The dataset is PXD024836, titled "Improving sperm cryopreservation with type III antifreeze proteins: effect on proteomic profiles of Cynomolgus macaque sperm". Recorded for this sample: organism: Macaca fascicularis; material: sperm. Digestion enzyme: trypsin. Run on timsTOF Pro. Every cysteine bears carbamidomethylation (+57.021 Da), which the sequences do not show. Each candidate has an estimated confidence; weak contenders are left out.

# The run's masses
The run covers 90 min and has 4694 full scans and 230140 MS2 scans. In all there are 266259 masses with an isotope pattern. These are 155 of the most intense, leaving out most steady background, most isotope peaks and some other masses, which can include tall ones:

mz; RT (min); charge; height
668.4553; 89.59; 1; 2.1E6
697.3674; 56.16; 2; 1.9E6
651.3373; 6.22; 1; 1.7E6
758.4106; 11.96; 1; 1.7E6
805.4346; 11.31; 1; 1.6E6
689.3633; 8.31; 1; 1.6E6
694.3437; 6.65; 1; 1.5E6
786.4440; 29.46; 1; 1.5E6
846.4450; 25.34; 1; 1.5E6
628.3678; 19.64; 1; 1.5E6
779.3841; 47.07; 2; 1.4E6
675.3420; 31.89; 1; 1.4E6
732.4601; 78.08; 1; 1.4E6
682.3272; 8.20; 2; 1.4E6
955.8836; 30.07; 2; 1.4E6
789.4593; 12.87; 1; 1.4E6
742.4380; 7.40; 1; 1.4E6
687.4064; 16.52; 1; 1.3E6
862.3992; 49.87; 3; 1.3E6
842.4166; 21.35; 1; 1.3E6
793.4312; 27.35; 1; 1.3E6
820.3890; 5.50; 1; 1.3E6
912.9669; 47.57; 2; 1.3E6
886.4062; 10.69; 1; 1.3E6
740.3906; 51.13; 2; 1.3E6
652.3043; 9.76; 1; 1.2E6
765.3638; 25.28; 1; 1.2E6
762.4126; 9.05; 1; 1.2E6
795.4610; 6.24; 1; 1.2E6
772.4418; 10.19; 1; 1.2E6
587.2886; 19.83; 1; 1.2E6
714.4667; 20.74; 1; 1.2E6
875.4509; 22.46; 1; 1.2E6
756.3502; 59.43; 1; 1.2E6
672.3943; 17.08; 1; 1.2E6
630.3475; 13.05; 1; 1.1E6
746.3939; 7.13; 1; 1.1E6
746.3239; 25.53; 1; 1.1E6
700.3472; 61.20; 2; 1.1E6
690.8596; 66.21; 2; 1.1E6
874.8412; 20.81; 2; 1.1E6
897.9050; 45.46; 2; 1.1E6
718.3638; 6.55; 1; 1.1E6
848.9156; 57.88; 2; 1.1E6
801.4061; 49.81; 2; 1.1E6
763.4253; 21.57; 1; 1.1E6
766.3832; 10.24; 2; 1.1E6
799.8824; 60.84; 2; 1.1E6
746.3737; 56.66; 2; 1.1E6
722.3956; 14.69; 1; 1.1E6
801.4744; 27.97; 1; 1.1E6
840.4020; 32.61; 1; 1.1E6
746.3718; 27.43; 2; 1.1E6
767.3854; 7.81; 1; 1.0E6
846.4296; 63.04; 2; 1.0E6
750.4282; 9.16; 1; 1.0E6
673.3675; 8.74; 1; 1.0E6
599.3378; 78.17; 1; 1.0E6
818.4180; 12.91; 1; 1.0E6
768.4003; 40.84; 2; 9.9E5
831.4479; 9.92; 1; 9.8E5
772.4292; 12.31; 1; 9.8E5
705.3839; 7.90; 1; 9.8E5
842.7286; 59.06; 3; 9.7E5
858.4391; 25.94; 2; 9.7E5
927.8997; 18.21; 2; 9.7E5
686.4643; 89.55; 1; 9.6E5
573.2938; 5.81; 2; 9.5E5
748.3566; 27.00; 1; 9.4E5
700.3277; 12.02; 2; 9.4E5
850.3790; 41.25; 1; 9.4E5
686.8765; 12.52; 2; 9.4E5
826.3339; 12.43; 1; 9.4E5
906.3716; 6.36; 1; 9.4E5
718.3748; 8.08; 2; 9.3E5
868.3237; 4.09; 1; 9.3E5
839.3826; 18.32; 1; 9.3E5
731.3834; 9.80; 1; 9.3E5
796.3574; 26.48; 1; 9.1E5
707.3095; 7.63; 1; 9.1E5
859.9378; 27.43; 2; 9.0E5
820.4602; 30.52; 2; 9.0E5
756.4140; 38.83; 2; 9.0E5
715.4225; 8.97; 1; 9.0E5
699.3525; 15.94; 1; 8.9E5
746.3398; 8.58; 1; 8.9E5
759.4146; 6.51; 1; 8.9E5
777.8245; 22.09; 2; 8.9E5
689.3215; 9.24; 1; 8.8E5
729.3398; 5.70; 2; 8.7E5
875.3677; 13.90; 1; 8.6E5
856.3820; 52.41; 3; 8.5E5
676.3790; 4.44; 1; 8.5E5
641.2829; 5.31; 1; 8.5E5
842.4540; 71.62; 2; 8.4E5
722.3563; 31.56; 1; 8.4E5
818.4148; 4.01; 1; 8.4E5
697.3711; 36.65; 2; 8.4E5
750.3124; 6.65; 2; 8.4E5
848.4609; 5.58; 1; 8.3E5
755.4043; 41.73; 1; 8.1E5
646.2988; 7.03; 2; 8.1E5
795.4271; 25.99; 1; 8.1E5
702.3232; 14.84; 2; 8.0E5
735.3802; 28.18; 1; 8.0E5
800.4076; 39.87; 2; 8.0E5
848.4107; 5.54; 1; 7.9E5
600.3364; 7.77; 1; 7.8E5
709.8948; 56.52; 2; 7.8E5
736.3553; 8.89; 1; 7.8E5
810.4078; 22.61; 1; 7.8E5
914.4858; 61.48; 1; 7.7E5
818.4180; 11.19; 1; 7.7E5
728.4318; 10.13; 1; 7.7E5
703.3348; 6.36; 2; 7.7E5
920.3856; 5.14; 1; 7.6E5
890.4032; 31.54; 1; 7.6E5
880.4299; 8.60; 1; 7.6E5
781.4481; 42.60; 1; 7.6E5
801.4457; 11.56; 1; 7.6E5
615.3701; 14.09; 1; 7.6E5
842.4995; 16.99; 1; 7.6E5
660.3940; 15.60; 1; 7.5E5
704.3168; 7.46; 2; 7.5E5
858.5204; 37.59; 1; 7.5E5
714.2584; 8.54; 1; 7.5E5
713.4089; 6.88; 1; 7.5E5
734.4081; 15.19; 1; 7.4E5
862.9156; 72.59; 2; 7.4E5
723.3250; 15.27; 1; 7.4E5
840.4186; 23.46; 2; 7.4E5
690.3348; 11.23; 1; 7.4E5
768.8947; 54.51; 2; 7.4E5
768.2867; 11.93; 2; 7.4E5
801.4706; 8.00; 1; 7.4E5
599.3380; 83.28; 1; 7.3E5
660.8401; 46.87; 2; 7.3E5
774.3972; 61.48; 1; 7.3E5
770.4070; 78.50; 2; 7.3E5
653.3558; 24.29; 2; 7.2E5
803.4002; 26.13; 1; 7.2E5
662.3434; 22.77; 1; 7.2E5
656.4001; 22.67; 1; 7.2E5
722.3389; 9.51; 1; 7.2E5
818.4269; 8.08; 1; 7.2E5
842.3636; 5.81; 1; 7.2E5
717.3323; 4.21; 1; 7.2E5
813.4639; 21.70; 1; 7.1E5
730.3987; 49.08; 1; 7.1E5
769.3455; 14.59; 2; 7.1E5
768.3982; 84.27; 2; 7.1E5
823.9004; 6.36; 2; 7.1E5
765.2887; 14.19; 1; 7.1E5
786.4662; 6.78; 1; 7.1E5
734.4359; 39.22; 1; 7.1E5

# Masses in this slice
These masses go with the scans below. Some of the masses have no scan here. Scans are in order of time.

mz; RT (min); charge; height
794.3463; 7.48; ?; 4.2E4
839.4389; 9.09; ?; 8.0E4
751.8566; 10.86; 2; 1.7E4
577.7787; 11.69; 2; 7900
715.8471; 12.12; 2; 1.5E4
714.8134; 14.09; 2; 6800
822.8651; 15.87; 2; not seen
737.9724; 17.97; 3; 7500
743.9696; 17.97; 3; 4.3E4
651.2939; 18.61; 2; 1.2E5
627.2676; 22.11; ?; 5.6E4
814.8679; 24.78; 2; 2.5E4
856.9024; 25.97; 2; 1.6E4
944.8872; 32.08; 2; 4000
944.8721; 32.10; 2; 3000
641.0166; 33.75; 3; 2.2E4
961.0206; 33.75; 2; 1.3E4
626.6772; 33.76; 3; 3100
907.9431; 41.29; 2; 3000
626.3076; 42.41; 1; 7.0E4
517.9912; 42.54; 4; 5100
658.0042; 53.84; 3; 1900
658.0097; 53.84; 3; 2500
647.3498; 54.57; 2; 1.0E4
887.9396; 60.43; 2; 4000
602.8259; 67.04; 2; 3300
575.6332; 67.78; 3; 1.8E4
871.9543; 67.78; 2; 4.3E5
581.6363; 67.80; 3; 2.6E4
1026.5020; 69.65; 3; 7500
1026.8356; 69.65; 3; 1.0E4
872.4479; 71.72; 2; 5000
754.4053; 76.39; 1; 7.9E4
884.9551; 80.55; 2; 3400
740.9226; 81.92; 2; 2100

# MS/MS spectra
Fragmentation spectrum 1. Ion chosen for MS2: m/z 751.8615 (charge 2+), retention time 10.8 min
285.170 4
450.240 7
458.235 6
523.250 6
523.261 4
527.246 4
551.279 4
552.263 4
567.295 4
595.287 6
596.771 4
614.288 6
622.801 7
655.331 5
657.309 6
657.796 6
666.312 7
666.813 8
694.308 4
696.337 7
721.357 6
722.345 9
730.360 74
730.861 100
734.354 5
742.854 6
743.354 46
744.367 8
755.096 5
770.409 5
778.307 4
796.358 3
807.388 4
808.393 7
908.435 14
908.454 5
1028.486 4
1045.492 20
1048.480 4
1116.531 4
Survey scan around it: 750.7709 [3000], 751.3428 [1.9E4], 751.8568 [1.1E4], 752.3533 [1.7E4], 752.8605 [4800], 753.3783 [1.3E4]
Fragment ions: 450.240 [y3], 694.308 [y5], 807.388 [y6], 908.435 [y7], 1045.492 [y8], 523.261 [y8(2+)], 1116.531 [y9], 622.801 [y10(2+)], 666.312 [y11(2+)], 458.235 [b4], 595.287 [b5], 696.337 [b6], 527.246 [b9(2+)], 1028.486 [y8-NH3], 614.288 [y10-NH3(2+)], 657.309 [y11-H2O(2+)], 657.796 [y11-NH3(2+)], 567.295 [a5], 742.854 [parent-H2O(2+)], 743.354 [parent-NH3(2+)], 666.813 [y11(2+) 13C]
First choice: K[+43.0058]SQAHTLEDFQR (90%)

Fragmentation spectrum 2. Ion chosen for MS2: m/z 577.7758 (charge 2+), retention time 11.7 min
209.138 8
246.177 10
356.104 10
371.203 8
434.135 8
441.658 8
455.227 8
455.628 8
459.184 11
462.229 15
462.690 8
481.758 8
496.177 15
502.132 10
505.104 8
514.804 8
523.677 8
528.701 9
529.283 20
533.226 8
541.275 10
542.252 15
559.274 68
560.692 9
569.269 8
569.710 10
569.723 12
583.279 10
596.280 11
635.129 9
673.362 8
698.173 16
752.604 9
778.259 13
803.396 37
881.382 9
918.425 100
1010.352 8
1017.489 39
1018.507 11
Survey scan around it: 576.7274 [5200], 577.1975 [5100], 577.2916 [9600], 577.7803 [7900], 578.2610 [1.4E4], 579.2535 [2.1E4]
Fragment ions: 462.229 [y4], 559.274 [y5], 803.396 [y7], 918.425 [y8], 1017.489 [y9], 596.280 [b5], 541.275 [y5-H2O], 542.252 [y5-NH3], 209.138 [a2], 569.269 [parent-NH3(2+)]
First choice: HVDMLPATDR (99%)

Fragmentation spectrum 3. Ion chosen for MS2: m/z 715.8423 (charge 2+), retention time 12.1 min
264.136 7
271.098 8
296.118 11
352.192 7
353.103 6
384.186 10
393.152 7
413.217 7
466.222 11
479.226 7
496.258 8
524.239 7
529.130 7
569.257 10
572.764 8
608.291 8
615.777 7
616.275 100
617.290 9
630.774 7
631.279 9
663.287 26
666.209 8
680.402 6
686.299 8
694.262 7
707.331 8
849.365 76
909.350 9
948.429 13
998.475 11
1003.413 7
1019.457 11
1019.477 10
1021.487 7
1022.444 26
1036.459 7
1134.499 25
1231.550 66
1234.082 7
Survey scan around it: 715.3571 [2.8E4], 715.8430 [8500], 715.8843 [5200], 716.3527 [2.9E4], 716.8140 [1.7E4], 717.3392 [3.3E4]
Fragment ions: 663.287 [y5], 849.365 [y6], 948.429 [y7], 1019.477 [y8], 1134.499 [y9], 1231.550 [y10], 616.275 [y10(2+)], 998.475 [b9], 466.222 [b5-NH3], 707.331 [parent-NH3(2+)]
First choice: AKPDAVWTEEER (99%)

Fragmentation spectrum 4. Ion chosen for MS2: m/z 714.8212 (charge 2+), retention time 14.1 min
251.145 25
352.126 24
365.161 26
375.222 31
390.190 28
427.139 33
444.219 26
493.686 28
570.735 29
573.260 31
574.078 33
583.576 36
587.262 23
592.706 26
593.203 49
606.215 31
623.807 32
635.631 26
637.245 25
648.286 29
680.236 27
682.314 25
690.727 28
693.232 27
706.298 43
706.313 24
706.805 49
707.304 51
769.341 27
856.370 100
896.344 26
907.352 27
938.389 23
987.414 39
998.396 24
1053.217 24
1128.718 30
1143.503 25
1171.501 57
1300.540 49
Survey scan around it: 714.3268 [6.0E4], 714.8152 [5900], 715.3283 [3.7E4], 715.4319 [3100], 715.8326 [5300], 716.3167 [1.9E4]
Fragment ions: 375.222 [y3], 682.314 [y5], 769.341 [y6], 856.370 [y7], 1171.501 [y9], 1300.540 [y10], 444.219 [b3], 573.260 [b4], 907.352 [b7], 365.161 [b6-H2O(2+)], 706.313 [parent-NH3(2+)]
First choice: KEWESSCFVEK (99%)

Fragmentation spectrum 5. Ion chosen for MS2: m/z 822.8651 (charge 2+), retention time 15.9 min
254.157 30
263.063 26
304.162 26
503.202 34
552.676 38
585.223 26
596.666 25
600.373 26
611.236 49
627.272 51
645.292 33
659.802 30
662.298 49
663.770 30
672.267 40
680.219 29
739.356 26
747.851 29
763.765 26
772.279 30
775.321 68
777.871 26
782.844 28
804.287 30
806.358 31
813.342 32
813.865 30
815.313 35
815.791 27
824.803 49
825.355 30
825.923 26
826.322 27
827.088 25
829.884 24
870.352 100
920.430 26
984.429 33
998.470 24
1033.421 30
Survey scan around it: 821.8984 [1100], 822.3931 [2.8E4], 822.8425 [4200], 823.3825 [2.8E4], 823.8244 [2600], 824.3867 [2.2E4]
Fragment ions: 611.236 [y5], 813.342 [y7], 870.352 [y8], 662.298 [b7], 813.865 [parent-H2O(2+)]
First choice: SGESSTLLGTTSSDM[+15.9949]R (90%)

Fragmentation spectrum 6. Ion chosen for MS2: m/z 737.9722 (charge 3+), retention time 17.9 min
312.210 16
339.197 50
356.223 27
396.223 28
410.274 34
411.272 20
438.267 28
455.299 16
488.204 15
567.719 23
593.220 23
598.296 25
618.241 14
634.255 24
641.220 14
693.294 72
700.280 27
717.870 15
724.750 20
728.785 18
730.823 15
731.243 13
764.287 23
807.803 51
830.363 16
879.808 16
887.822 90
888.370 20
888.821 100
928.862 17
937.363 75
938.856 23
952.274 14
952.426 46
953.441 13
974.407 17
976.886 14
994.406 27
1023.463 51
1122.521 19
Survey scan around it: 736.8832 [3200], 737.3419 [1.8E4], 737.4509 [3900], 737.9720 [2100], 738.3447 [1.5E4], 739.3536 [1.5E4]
Fragment ions: 693.294 [y6], 830.363 [y7], 974.407 [y9], 567.719 [y10(2+)], 618.241 [y11(2+)], 764.287 [y13(2+)], 807.803 [y14(2+)], 887.822 [y15(2+)], 937.363 [y16(2+)], 339.197 [b4], 438.267 [b5], 598.296 [b6], 928.862 [y16-NH3(2+)], 410.274 [a5]
First choice: AT[-18.0106]ALVCSEYTCSGHGVCDSR (35%)

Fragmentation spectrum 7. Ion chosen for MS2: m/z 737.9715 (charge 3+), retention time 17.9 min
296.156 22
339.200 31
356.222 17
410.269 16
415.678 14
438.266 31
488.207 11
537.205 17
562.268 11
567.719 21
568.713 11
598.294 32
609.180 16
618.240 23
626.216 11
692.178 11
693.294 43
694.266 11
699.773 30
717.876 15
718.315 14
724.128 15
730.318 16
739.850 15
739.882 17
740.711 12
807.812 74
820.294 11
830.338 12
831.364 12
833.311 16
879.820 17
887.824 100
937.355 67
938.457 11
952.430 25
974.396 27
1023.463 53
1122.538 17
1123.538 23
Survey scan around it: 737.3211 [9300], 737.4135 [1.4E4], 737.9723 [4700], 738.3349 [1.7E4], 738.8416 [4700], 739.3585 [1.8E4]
Fragment ions: 537.205 [y4], 693.294 [y6], 830.338 [y7], 415.678 [y7(2+)], 974.396 [y9], 567.719 [y10(2+)], 618.240 [y11(2+)], 699.773 [y12(2+)], 807.812 [y14(2+)], 887.824 [y15(2+)], 937.355 [y16(2+)], 339.200 [b4], 438.266 [b5], 598.294 [b6], 410.269 [a5]
First choice: AT[-18.0106]ALVCSEYTCSGHGVCDSR (85%)

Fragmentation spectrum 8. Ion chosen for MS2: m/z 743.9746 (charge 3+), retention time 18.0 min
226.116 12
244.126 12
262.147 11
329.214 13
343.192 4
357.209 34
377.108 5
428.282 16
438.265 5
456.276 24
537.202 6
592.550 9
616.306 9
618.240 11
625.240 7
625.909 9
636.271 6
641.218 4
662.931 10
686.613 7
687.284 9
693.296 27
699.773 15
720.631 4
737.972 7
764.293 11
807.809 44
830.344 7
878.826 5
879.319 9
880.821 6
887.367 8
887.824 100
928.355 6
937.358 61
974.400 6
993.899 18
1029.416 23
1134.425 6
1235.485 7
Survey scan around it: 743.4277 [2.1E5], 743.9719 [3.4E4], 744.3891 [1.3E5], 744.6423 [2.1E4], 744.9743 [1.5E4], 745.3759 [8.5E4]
Compared with scan 7, this peptide measures about 18.01 Da heavier. Shared peaks include scan 7's y6, y7, y9, y11(2+), y12(2+), y14(2+), y15(2+) and y16(2+). Shifted by that mass: that scan's b4 to 357.209, b5 to 456.276, b6 to 616.306.
Fragment ions: 262.147 [y2], 537.202 [y4], 636.271 [y5], 693.296 [y6], 830.344 [y7], 887.367 [y8], 974.400 [y9], 1134.425 [y10], 1235.485 [y11], 618.240 [y11(2+)], 699.773 [y12(2+)], 764.293 [y13(2+)], 807.809 [y14(2+)], 887.824 [y15(2+)], 937.358 [y16(2+)], 993.899 [y17(2+)], 662.931 [y17(3+)], 1029.416 [y18(2+)], 686.613 [y18(3+)], 244.126 [b3], 357.209 [b4], 456.276 [b5], 616.306 [b6], 878.826 [y15-H2O(2+)], 928.355 [y16-H2O(2+)], 226.116 [b3-H2O], 438.265 [b5-H2O], 329.214 [a4], 428.282 [a5], 737.972 [parent-H2O(3+)], 377.108 [CSE internal]
First choice: ATALVCSEYTCSGHGVCDSR (99%)

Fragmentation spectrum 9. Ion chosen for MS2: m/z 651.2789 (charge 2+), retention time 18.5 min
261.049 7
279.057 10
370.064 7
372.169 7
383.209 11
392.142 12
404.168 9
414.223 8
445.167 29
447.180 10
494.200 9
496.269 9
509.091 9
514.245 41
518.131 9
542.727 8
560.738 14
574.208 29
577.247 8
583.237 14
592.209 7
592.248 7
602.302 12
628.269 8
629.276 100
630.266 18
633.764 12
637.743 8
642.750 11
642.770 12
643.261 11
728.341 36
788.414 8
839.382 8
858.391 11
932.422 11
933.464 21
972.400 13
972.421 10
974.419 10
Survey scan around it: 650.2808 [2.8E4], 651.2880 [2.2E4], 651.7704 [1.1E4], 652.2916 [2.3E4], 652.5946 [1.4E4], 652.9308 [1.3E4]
Fragment ions: 383.209 [y3], 514.245 [y4], 629.276 [y5], 728.341 [y6], 972.421 [y8], 445.167 [b4], 574.208 [b5], 839.382 [y7-H2O], 642.770 [parent-NH3(2+)], 392.142 [FDE internal]
First choice: [-18.0106]-EAFDEVDMAHR (75%)

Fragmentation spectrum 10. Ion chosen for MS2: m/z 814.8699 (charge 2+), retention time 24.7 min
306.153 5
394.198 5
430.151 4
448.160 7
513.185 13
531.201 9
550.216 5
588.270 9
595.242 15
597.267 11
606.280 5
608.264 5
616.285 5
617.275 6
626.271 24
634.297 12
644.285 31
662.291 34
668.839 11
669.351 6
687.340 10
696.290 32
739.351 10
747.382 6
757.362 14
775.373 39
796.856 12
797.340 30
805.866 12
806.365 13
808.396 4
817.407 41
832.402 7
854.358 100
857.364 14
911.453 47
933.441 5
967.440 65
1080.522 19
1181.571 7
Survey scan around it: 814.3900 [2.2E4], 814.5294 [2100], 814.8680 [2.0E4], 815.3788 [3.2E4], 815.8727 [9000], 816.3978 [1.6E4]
Compared with scan 5, this peptide measures about 15.99 Da lighter. Recurring here: scan 5's b7. Moved by the same mass: scan 5's y5 to 595.242, y7 to 797.340, y8 to 854.358.
Fragment ions: 306.153 [y2], 595.242 [y5], 696.290 [y6], 797.340 [y7], 854.358 [y8], 967.440 [y9], 1080.522 [y10], 1181.571 [y11], 448.160 [b5], 662.291 [b7], 775.373 [b8], 832.402 [b9], 933.441 [b10], 430.151 [b5-H2O], 531.201 [b6-H2O], 644.285 [b7-H2O], 757.362 [b8-H2O], 634.297 [a7], 747.382 [a8], 805.866 [parent-H2O(2+)], 806.365 [parent-H2O(2+) 13C]
First choice: SGESSTLLGTTSSDMR (99%)

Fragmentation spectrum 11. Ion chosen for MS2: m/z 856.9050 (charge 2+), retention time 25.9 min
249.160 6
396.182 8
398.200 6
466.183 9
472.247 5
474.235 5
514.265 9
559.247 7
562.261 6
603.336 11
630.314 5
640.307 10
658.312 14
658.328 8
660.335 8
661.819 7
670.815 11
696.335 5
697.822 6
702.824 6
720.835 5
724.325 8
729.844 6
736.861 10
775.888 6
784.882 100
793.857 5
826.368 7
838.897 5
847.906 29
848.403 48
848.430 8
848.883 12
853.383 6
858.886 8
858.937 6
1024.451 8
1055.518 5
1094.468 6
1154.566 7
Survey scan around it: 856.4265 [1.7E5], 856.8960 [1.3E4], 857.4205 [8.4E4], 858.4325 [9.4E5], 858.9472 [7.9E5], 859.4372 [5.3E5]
Fragment ions: 603.336 [y6], 1055.518 [y10], 1154.566 [y11], 784.882 [y15(2+)], 396.182 [b5], 559.247 [b6], 658.312 [b7], 775.888 [y15-H2O(2+)], 640.307 [b7-H2O], 724.325 [b15-H2O(2+)], 630.314 [a7], 847.906 [parent-H2O(2+)], 848.403 [parent-NH3(2+)]
First choice: GSPPGYVGHEEGGQLTK (60%)

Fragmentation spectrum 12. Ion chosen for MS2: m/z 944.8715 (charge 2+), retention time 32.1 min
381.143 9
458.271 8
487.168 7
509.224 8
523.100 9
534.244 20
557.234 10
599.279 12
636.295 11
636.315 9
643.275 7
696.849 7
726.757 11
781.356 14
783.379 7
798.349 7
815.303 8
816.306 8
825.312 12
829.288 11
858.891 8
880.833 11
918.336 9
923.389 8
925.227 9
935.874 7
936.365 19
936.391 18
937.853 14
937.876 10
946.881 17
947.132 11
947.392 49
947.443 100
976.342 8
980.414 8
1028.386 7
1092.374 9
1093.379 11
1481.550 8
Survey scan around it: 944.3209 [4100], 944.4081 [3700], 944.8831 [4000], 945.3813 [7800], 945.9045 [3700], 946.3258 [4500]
Fragment ions: 829.288 [y6], 1481.550 [b11], 815.303 [y12-NH3(2+)], 781.356 [b6-NH3], 935.874 [parent-H2O(2+)], 936.365 [parent-NH3(2+)]
First choice: ELYQTYDFCCTNM[+15.9949]K (60%)

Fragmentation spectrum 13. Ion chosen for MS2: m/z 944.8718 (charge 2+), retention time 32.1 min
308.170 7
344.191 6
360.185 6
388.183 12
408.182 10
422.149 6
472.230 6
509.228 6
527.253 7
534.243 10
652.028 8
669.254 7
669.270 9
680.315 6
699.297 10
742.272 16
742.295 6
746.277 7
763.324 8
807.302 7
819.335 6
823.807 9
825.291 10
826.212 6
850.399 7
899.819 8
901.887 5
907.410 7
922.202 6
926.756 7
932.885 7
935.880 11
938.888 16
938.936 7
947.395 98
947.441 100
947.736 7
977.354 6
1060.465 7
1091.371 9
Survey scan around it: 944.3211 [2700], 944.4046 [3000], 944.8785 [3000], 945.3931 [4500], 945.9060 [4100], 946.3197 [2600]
Fragment ions: 669.270 [y5], 742.295 [y11(2+)], 823.807 [y12(2+)], 1060.465 [b8], 344.191 [y3-CH4SO], 669.254 [y10-H2O(2+)], 388.183 [b3-H2O], 935.880 [parent-H2O(2+)]
First choice: ELYQTYDFCCTNM[+15.9949]K (90%)

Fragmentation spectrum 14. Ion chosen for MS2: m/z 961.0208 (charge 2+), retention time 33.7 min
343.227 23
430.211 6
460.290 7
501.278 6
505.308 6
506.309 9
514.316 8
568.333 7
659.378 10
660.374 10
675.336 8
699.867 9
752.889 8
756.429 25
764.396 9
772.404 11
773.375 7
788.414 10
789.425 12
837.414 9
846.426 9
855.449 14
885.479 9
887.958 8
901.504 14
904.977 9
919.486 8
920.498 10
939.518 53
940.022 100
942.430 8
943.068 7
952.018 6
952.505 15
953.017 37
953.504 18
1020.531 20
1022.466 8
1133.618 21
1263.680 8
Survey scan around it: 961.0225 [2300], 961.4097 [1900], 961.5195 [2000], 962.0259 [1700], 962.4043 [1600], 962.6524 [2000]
Fragment ions: 343.227 [y3], 756.429 [y7], 919.486 [y8], 1020.531 [y9], 1133.618 [y10], 752.889 [y13(2+)], 659.378 [b6], 788.414 [b7], 901.504 [b8], 887.958 [b16(2+)], 568.333 [y5-NH3], 772.404 [y14-H2O(2+)], 846.426 [y15-NH3(2+)], 952.018 [parent-H2O(2+)], 952.505 [parent-NH3(2+)]
First choice: LVFGAK[+43.0058]EITYGNNKPVK (35%)

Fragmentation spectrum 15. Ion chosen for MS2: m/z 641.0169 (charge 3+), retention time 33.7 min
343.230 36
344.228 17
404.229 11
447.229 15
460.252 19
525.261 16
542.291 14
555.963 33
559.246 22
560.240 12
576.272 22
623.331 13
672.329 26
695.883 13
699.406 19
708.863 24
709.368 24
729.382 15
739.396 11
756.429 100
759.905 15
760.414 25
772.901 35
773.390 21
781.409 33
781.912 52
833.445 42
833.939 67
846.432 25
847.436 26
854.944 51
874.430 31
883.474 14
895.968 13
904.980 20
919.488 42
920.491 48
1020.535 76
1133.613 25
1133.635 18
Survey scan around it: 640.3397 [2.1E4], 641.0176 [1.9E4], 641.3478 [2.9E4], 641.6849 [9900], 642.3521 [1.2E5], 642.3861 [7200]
Fragment ions: no ion series assigned
First choice: no peptide assigned

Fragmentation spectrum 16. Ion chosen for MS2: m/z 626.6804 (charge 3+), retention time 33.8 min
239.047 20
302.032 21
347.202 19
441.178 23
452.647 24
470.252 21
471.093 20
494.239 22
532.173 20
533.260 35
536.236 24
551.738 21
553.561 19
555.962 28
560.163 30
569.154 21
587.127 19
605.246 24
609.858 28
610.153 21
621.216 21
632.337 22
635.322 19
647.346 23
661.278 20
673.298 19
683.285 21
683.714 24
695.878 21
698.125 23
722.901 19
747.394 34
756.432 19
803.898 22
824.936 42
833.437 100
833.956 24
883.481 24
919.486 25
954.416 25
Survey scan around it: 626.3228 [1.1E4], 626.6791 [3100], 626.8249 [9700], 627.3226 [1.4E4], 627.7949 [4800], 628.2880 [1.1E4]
Fragment ions: 756.432 [y7], 919.486 [y8], 695.878 [y12(2+)], 833.437 [y15(2+)], 555.962 [y15(3+)], 647.346 [b12(2+)], 824.936 [y15-NH3(2+)]
First choice: LVFGAKEITYGNNKPVK (90%)

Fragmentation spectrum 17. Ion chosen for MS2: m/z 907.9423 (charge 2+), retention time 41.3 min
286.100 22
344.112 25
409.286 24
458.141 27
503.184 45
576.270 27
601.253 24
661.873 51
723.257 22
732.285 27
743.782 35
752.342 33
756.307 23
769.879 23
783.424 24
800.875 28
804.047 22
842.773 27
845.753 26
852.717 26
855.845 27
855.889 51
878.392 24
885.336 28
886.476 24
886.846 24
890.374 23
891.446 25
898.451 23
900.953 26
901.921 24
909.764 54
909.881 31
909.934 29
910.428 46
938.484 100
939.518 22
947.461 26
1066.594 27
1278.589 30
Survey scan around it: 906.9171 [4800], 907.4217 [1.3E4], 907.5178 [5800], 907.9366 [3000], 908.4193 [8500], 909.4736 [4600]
Fragment ions: 1066.594 [y10], 769.879 [y14(2+)], 732.285 [b6-NH3]
First choice: YLDDNQKPPVGEGLNR (60%); or GEGSAQAGRGGAGAGAGGRGGR via the M+1 peak (15%)
More than one sequence is compatible with the scan.

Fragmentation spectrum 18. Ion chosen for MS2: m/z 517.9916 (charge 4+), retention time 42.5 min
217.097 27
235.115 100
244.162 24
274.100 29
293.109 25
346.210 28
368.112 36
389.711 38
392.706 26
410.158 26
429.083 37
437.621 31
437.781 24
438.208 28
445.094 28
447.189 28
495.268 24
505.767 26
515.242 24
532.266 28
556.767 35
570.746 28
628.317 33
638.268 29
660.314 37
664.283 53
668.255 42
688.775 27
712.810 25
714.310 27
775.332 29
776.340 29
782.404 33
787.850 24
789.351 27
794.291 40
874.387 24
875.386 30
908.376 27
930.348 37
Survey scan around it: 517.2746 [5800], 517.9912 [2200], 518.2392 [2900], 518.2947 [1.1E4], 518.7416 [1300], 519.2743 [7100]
Fragment ions: 346.210 [y3], 532.266 [y5], 782.404 [y7], 438.208 [y11(3+)], 714.310 [y12(2+)], 787.850 [y13(2+)], 235.115 [b2], 495.268 [b4], 570.746 [b9(2+)], 712.810 [b11(2+)], 515.242 [y5-NH3], 628.317 [y6-NH3]
First choice: PHIFFDDHMFHIEGAQK (99%)

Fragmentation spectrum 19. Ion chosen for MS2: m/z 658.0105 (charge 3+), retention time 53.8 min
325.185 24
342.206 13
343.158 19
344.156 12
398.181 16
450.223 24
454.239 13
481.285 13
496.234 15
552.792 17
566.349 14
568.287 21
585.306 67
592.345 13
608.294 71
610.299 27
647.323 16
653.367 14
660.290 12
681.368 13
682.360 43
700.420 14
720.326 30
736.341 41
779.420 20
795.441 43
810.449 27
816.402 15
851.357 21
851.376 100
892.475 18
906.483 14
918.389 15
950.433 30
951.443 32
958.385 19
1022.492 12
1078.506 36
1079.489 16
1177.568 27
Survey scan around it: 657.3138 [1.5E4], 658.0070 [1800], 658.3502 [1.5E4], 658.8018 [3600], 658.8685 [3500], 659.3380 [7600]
Fragment ions: 450.223 [y4], 608.294 [y6], 851.376 [y8], 1078.506 [y11], 1177.568 [y12], 342.206 [b3], 585.306 [b5], 682.360 [b6], 795.441 [b7], 325.185 [b3-NH3], 568.287 [b5-NH3], 343.158 [VDQ internal], 454.239 [WGPL internal]
First choice: K[+43.0058]AVWGPLVGAVDQGTSSTR (30%); or [+43.0058]-KAVWGPLVGAVDQGTSSTR (10%)
The doubt is over which residue is modified.

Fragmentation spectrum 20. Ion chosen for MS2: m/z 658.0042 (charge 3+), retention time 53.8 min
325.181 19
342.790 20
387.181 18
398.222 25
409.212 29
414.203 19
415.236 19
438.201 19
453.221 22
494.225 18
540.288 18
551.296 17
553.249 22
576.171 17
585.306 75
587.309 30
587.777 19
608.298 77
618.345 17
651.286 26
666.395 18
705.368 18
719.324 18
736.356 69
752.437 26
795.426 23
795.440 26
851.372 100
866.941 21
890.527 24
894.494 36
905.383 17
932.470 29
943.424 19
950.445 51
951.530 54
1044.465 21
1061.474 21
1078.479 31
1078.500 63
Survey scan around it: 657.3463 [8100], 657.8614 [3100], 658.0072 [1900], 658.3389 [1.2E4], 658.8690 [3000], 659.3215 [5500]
Fragment ions: 608.298 [y6], 736.356 [y7], 851.372 [y8], 950.445 [y9], 1078.500 [y11], 585.306 [b5], 795.440 [b7], 398.222 [b7(2+)], 894.494 [b8], 951.530 [b9], 719.324 [y7-NH3], 1061.474 [y11-NH3], 325.181 [b3-NH3]
First choice: [+43.0058]-KAVWGPLVGAVDQGTSSTR (20%); or K[+43.0058]AVWGPLVGAVDQGTSSTR (15%)
The doubt is over which residue is modified.

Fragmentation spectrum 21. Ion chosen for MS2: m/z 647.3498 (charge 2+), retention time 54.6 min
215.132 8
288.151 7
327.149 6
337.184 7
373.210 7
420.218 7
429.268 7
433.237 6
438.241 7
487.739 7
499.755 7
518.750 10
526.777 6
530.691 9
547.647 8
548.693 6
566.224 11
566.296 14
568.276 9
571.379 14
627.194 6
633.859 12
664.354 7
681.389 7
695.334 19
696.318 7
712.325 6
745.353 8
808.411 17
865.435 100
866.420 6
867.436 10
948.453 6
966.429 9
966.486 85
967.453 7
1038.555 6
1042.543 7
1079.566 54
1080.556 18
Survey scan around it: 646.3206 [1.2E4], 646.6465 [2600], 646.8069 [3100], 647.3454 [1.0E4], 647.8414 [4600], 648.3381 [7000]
Fragment ions: 566.296 [y4], 695.334 [y5], 808.411 [y6], 865.435 [y7], 966.486 [y8], 1079.566 [y9], 429.268 [b4], 420.218 [y3-NH3]
First choice: TLITGLEEYVR (99%)

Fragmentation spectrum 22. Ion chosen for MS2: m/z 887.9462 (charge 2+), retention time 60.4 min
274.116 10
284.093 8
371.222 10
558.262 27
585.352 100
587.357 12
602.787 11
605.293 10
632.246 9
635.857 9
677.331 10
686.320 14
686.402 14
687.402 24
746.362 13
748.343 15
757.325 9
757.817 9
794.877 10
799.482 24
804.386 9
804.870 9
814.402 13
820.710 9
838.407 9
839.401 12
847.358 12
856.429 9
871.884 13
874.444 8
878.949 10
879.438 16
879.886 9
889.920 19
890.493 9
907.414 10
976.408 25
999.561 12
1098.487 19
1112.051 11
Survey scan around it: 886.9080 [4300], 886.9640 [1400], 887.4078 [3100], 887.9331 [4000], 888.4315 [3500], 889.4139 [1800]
Fragment ions: 585.352 [y5], 686.402 [y6], 799.482 [y7], 999.561 [y9], 746.362 [y12(2+)], 838.407 [y14(2+)], 558.262 [b5], 847.358 [b7], 976.408 [b8], 878.949 [parent-H2O(2+)], 879.438 [parent-NH3(2+)]
First choice: VALCNW[+31.9898]AELTPEVLK (90%)

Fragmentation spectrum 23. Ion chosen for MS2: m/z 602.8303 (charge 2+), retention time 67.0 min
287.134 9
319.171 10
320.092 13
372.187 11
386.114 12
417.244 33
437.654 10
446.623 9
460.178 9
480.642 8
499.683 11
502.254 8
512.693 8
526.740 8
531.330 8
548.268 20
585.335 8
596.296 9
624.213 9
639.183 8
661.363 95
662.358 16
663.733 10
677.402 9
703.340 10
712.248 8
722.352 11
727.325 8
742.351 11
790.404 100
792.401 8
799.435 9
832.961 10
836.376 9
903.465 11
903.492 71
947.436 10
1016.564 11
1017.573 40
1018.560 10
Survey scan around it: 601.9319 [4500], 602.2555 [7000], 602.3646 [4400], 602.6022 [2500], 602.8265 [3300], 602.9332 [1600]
Fragment ions: 417.244 [y3], 661.363 [y5], 790.404 [y6], 903.492 [y7], 1016.564 [y8], 287.134 [y2-NH3]
First choice: TSLLELMIER (99%)

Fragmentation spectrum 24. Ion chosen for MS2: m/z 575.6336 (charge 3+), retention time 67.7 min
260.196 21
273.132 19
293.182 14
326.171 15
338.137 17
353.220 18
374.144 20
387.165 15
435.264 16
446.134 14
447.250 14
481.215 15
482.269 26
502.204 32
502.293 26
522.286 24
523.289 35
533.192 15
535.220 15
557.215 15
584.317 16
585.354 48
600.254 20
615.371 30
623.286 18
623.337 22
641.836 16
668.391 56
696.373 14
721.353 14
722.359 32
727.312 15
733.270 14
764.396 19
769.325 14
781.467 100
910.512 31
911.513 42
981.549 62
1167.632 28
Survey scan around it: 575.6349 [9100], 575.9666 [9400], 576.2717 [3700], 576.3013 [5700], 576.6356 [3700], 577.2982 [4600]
Fragment ions: 260.196 [y2], 585.354 [y5], 293.182 [y5(2+)], 668.391 [y6], 781.467 [y7], 910.512 [y8], 981.549 [y9], 1167.632 [y10], 584.317 [y10(2+)], 721.353 [y12(2+)], 447.250 [y8-NH3(2+)], 482.269 [y9-H2O(2+)], 727.312 [b6-NH3], 387.165 [WAE internal]
First choice: VALCNWAELT[-18.0106]PEVLK (90%)

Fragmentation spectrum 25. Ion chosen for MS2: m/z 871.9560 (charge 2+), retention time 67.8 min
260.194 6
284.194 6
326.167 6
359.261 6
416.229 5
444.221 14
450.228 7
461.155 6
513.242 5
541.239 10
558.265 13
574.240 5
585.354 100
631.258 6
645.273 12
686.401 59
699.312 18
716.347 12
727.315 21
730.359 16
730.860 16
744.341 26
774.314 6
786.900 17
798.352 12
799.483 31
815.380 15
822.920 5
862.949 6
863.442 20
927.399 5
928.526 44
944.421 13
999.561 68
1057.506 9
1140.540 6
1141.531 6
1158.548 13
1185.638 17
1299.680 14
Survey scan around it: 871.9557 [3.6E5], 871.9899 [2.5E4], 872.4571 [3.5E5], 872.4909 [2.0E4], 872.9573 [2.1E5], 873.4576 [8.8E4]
Against scan 24, this peptide measures about 18.02 Da heavier. Shared peaks include that scan's y2 and y5. Shifted by that mass: scan 24's y6 to 686.401, y7 to 799.483, y8 to 928.526, y9 to 999.561, y10 to 1185.638.
Fragment ions: 260.194 [y2], 359.261 [y3], 585.354 [y5], 686.401 [y6], 799.483 [y7], 928.526 [y8], 999.561 [y9], 1185.638 [y10], 1299.680 [y11], 730.359 [y12(2+)], 786.900 [y13(2+)], 284.194 [b3], 444.221 [b4], 558.265 [b5], 744.341 [b6], 815.380 [b7], 944.421 [b8], 1057.506 [b9], 1158.548 [b10], 541.239 [b5-NH3], 727.315 [b6-NH3], 798.352 [b7-NH3], 927.399 [b8-NH3], 1140.540 [b10-H2O], 1141.531 [b10-NH3], 416.229 [a4], 716.347 [a6], 862.949 [parent-H2O(2+)], 863.442 [parent-NH3(2+)], 326.167 [PEV internal], 461.155 [CNW internal], 574.240 [LCNW internal], 730.860 [y12(2+) 13C]
First choice: VALCNWAELTPEVLK (99%)

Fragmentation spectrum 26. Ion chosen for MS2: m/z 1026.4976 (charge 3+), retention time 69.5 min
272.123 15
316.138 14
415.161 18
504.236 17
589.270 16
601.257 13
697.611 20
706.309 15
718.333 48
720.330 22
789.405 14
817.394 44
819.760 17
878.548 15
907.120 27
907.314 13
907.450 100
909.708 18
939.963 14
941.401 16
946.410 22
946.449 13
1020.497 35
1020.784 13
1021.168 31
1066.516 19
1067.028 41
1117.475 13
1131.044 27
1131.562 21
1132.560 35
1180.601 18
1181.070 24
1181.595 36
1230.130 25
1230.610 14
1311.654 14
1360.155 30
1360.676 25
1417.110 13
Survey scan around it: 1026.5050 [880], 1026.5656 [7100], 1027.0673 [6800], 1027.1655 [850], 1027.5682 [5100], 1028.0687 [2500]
Fragment ions: 1311.654 [y13], 1131.044 [y22(2+)], 1180.601 [y23(2+)], 1230.130 [y24(2+)], 272.123 [b3], 718.333 [b7], 817.394 [b8], 946.449 [b9], 601.257 [b6-H2O], 1020.497 [parent-H2O(3+)]
First choice: DVGSPYVVESTGVYLSIEAASNHISAGAQR (60%)

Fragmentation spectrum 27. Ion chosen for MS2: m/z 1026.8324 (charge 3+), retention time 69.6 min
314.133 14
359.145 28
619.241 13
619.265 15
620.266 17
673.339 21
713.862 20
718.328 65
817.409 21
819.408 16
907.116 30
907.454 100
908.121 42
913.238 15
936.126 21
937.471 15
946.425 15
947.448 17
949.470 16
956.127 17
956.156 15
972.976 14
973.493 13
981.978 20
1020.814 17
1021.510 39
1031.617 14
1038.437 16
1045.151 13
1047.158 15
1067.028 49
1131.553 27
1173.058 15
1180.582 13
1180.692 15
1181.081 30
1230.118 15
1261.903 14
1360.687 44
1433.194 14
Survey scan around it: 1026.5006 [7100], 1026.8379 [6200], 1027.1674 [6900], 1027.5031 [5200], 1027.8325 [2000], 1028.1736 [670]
Fragment ions: 972.976 [y19(2+)], 1067.028 [y21(2+)], 1131.553 [y22(2+)], 1181.081 [y23(2+)], 1360.687 [y26(2+)], 619.265 [b6], 718.328 [b7], 817.409 [b8]
First choice: DVGSPYVVESTGVYLSIEAASN[+0.9840]HISAGAQR (35%); or DVGSPYVVESTGVYLSIEAASNHISAGAQ[+0.9840]R (15%)
The doubt is over which residue is modified.

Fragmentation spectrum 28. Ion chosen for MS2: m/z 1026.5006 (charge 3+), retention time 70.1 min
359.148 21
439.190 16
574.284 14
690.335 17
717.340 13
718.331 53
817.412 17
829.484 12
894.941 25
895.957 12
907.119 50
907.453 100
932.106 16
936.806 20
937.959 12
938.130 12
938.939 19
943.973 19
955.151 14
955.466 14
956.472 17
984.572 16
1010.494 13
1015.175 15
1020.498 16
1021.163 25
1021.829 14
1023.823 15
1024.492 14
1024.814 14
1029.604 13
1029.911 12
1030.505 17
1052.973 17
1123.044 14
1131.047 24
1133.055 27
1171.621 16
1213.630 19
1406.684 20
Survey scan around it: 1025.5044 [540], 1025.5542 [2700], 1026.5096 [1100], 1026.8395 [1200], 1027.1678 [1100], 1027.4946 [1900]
Fragment ions: 943.973 [y18(2+)], 1131.047 [y22(2+)], 955.151 [y28(3+)], 718.331 [b7], 817.412 [b8], 1020.498 [parent-H2O(3+)]
First choice: DVGSPYVVESTGVYLSIEAASNHISAGAQR (60%)

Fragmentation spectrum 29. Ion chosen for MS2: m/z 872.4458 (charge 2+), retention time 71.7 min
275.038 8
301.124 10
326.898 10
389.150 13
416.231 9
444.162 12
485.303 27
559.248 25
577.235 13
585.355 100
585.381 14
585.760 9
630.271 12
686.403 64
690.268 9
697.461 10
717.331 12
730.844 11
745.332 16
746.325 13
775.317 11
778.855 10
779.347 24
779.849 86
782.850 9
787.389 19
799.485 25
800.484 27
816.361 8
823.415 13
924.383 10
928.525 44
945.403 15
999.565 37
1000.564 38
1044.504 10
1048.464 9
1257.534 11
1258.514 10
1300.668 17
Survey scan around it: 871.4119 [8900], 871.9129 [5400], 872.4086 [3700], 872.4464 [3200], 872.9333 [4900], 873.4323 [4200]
Compared with scan 25, this peptide measures about 0.98 Da heavier. Recurring here: that scan's y5, y6, y7, y8 and y9. Shifted by that mass: scan 25's b5 to 559.248, b6 to 745.332, b7 to 816.361, b8 to 945.403, y11 to 1300.668.
Fragment ions: 585.355 [y5], 686.403 [y6], 799.485 [y7], 928.525 [y8], 999.565 [y9], 1300.668 [y11], 730.844 [y12(2+)], 787.389 [y13(2+)], 559.248 [b5], 745.332 [b6], 816.361 [b7], 945.403 [b8], 717.331 [a6], 1000.564 [y9 13C]
First choice: VALCN[+0.9840]WAELTPEVLK (99%)

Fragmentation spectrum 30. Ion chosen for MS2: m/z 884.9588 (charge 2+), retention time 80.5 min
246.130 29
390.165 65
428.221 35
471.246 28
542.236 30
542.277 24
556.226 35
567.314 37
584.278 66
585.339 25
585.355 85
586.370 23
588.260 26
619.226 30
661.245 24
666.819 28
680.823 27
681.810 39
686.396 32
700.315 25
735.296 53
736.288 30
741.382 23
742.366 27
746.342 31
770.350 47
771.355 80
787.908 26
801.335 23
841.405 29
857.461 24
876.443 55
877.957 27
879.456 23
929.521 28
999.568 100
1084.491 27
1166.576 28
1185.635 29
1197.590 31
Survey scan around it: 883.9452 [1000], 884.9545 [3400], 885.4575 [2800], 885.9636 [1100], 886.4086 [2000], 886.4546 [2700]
Fragment ions: 585.355 [y5], 686.396 [y6], 999.568 [y9], 1185.635 [y10], 584.278 [b5], 770.350 [b6], 841.405 [b7], 1166.576 [b10-H2O], 876.443 [parent-NH3(2+)]
First choice: [+26.0157]-VALCNWAELTPEVLK (40%)

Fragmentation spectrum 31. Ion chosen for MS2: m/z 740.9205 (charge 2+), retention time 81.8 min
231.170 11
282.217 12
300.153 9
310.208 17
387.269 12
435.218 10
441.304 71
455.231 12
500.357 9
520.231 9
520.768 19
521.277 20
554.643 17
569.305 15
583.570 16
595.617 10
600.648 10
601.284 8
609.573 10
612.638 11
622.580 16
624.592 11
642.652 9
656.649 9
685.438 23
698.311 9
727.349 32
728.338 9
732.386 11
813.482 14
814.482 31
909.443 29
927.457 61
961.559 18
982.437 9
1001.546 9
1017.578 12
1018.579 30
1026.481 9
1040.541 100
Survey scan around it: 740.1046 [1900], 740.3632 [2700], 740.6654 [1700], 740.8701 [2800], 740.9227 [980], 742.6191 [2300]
Fragment ions: 231.170 [y2], 441.304 [y4], 727.349 [b7], 927.457 [b9], 1040.541 [b10], 520.768 [b10(2+)], 569.305 [b11(2+)], 909.443 [b9-H2O], 455.231 [b9-H2O(2+)], 310.208 [PLV internal]
First choice: NHYGGVVSLIPLVL (40%); or NHYGGVVSLIPIVL (40%)
The sequence fits with Ile and with Leu.

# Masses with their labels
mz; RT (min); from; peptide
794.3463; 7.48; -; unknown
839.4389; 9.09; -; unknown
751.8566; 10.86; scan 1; K[+43.0058]SQAHTLEDFQR
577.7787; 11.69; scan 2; HVDMLPATDR
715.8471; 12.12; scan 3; AKPDAVWTEEER
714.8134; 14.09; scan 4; KEWESSCFVEK
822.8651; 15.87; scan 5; SGESSTLLGTTSSDM[+15.9949]R
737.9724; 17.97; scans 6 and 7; AT[-18.0106]ALVCSEYTCSGHGVCDSR
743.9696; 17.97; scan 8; ATALVCSEYTCSGHGVCDSR
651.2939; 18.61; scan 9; [-18.0106]-EAFDEVDMAHR (uncertain)
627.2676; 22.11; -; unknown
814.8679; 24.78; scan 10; SGESSTLLGTTSSDMR
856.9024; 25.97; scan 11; GSPPGYVGHEEGGQLTK (uncertain)
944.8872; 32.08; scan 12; ELYQTYDFCCTNM[+15.9949]K (uncertain)
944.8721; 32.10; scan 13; ELYQTYDFCCTNM[+15.9949]K
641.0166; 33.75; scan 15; unknown
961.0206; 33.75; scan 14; LVFGAK[+43.0058]EITYGNNKPVK (only a guess)
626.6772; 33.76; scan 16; LVFGAKEITYGNNKPVK
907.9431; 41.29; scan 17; YLDDNQKPPVGEGLNR (uncertain)
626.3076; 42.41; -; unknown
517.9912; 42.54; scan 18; PHIFFDDHMFHIEGAQK
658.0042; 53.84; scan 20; [+43.0058]-KAVWGPLVGAVDQGTSSTR (only a guess)
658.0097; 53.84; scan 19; K[+43.0058]AVWGPLVGAVDQGTSSTR (only a guess)
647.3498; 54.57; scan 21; TLITGLEEYVR
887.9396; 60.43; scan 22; VALCNW[+31.9898]AELTPEVLK
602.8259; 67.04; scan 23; TSLLELMIER
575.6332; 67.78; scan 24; VALCNWAELT[-18.0106]PEVLK
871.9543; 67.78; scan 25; VALCNWAELTPEVLK
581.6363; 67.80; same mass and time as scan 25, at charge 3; VALCNWAELTPEVLK
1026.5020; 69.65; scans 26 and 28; DVGSPYVVESTGVYLSIEAASNHISAGAQR (uncertain)
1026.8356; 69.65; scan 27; DVGSPYVVESTGVYLSIEAASN[+0.9840]HISAGAQR (only a guess)
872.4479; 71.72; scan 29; VALCN[+0.9840]WAELTPEVLK
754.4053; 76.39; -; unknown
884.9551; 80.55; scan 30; [+26.0157]-VALCNWAELTPEVLK (only a guess)
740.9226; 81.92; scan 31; NHYGGVVSLIPLVL (only a guess)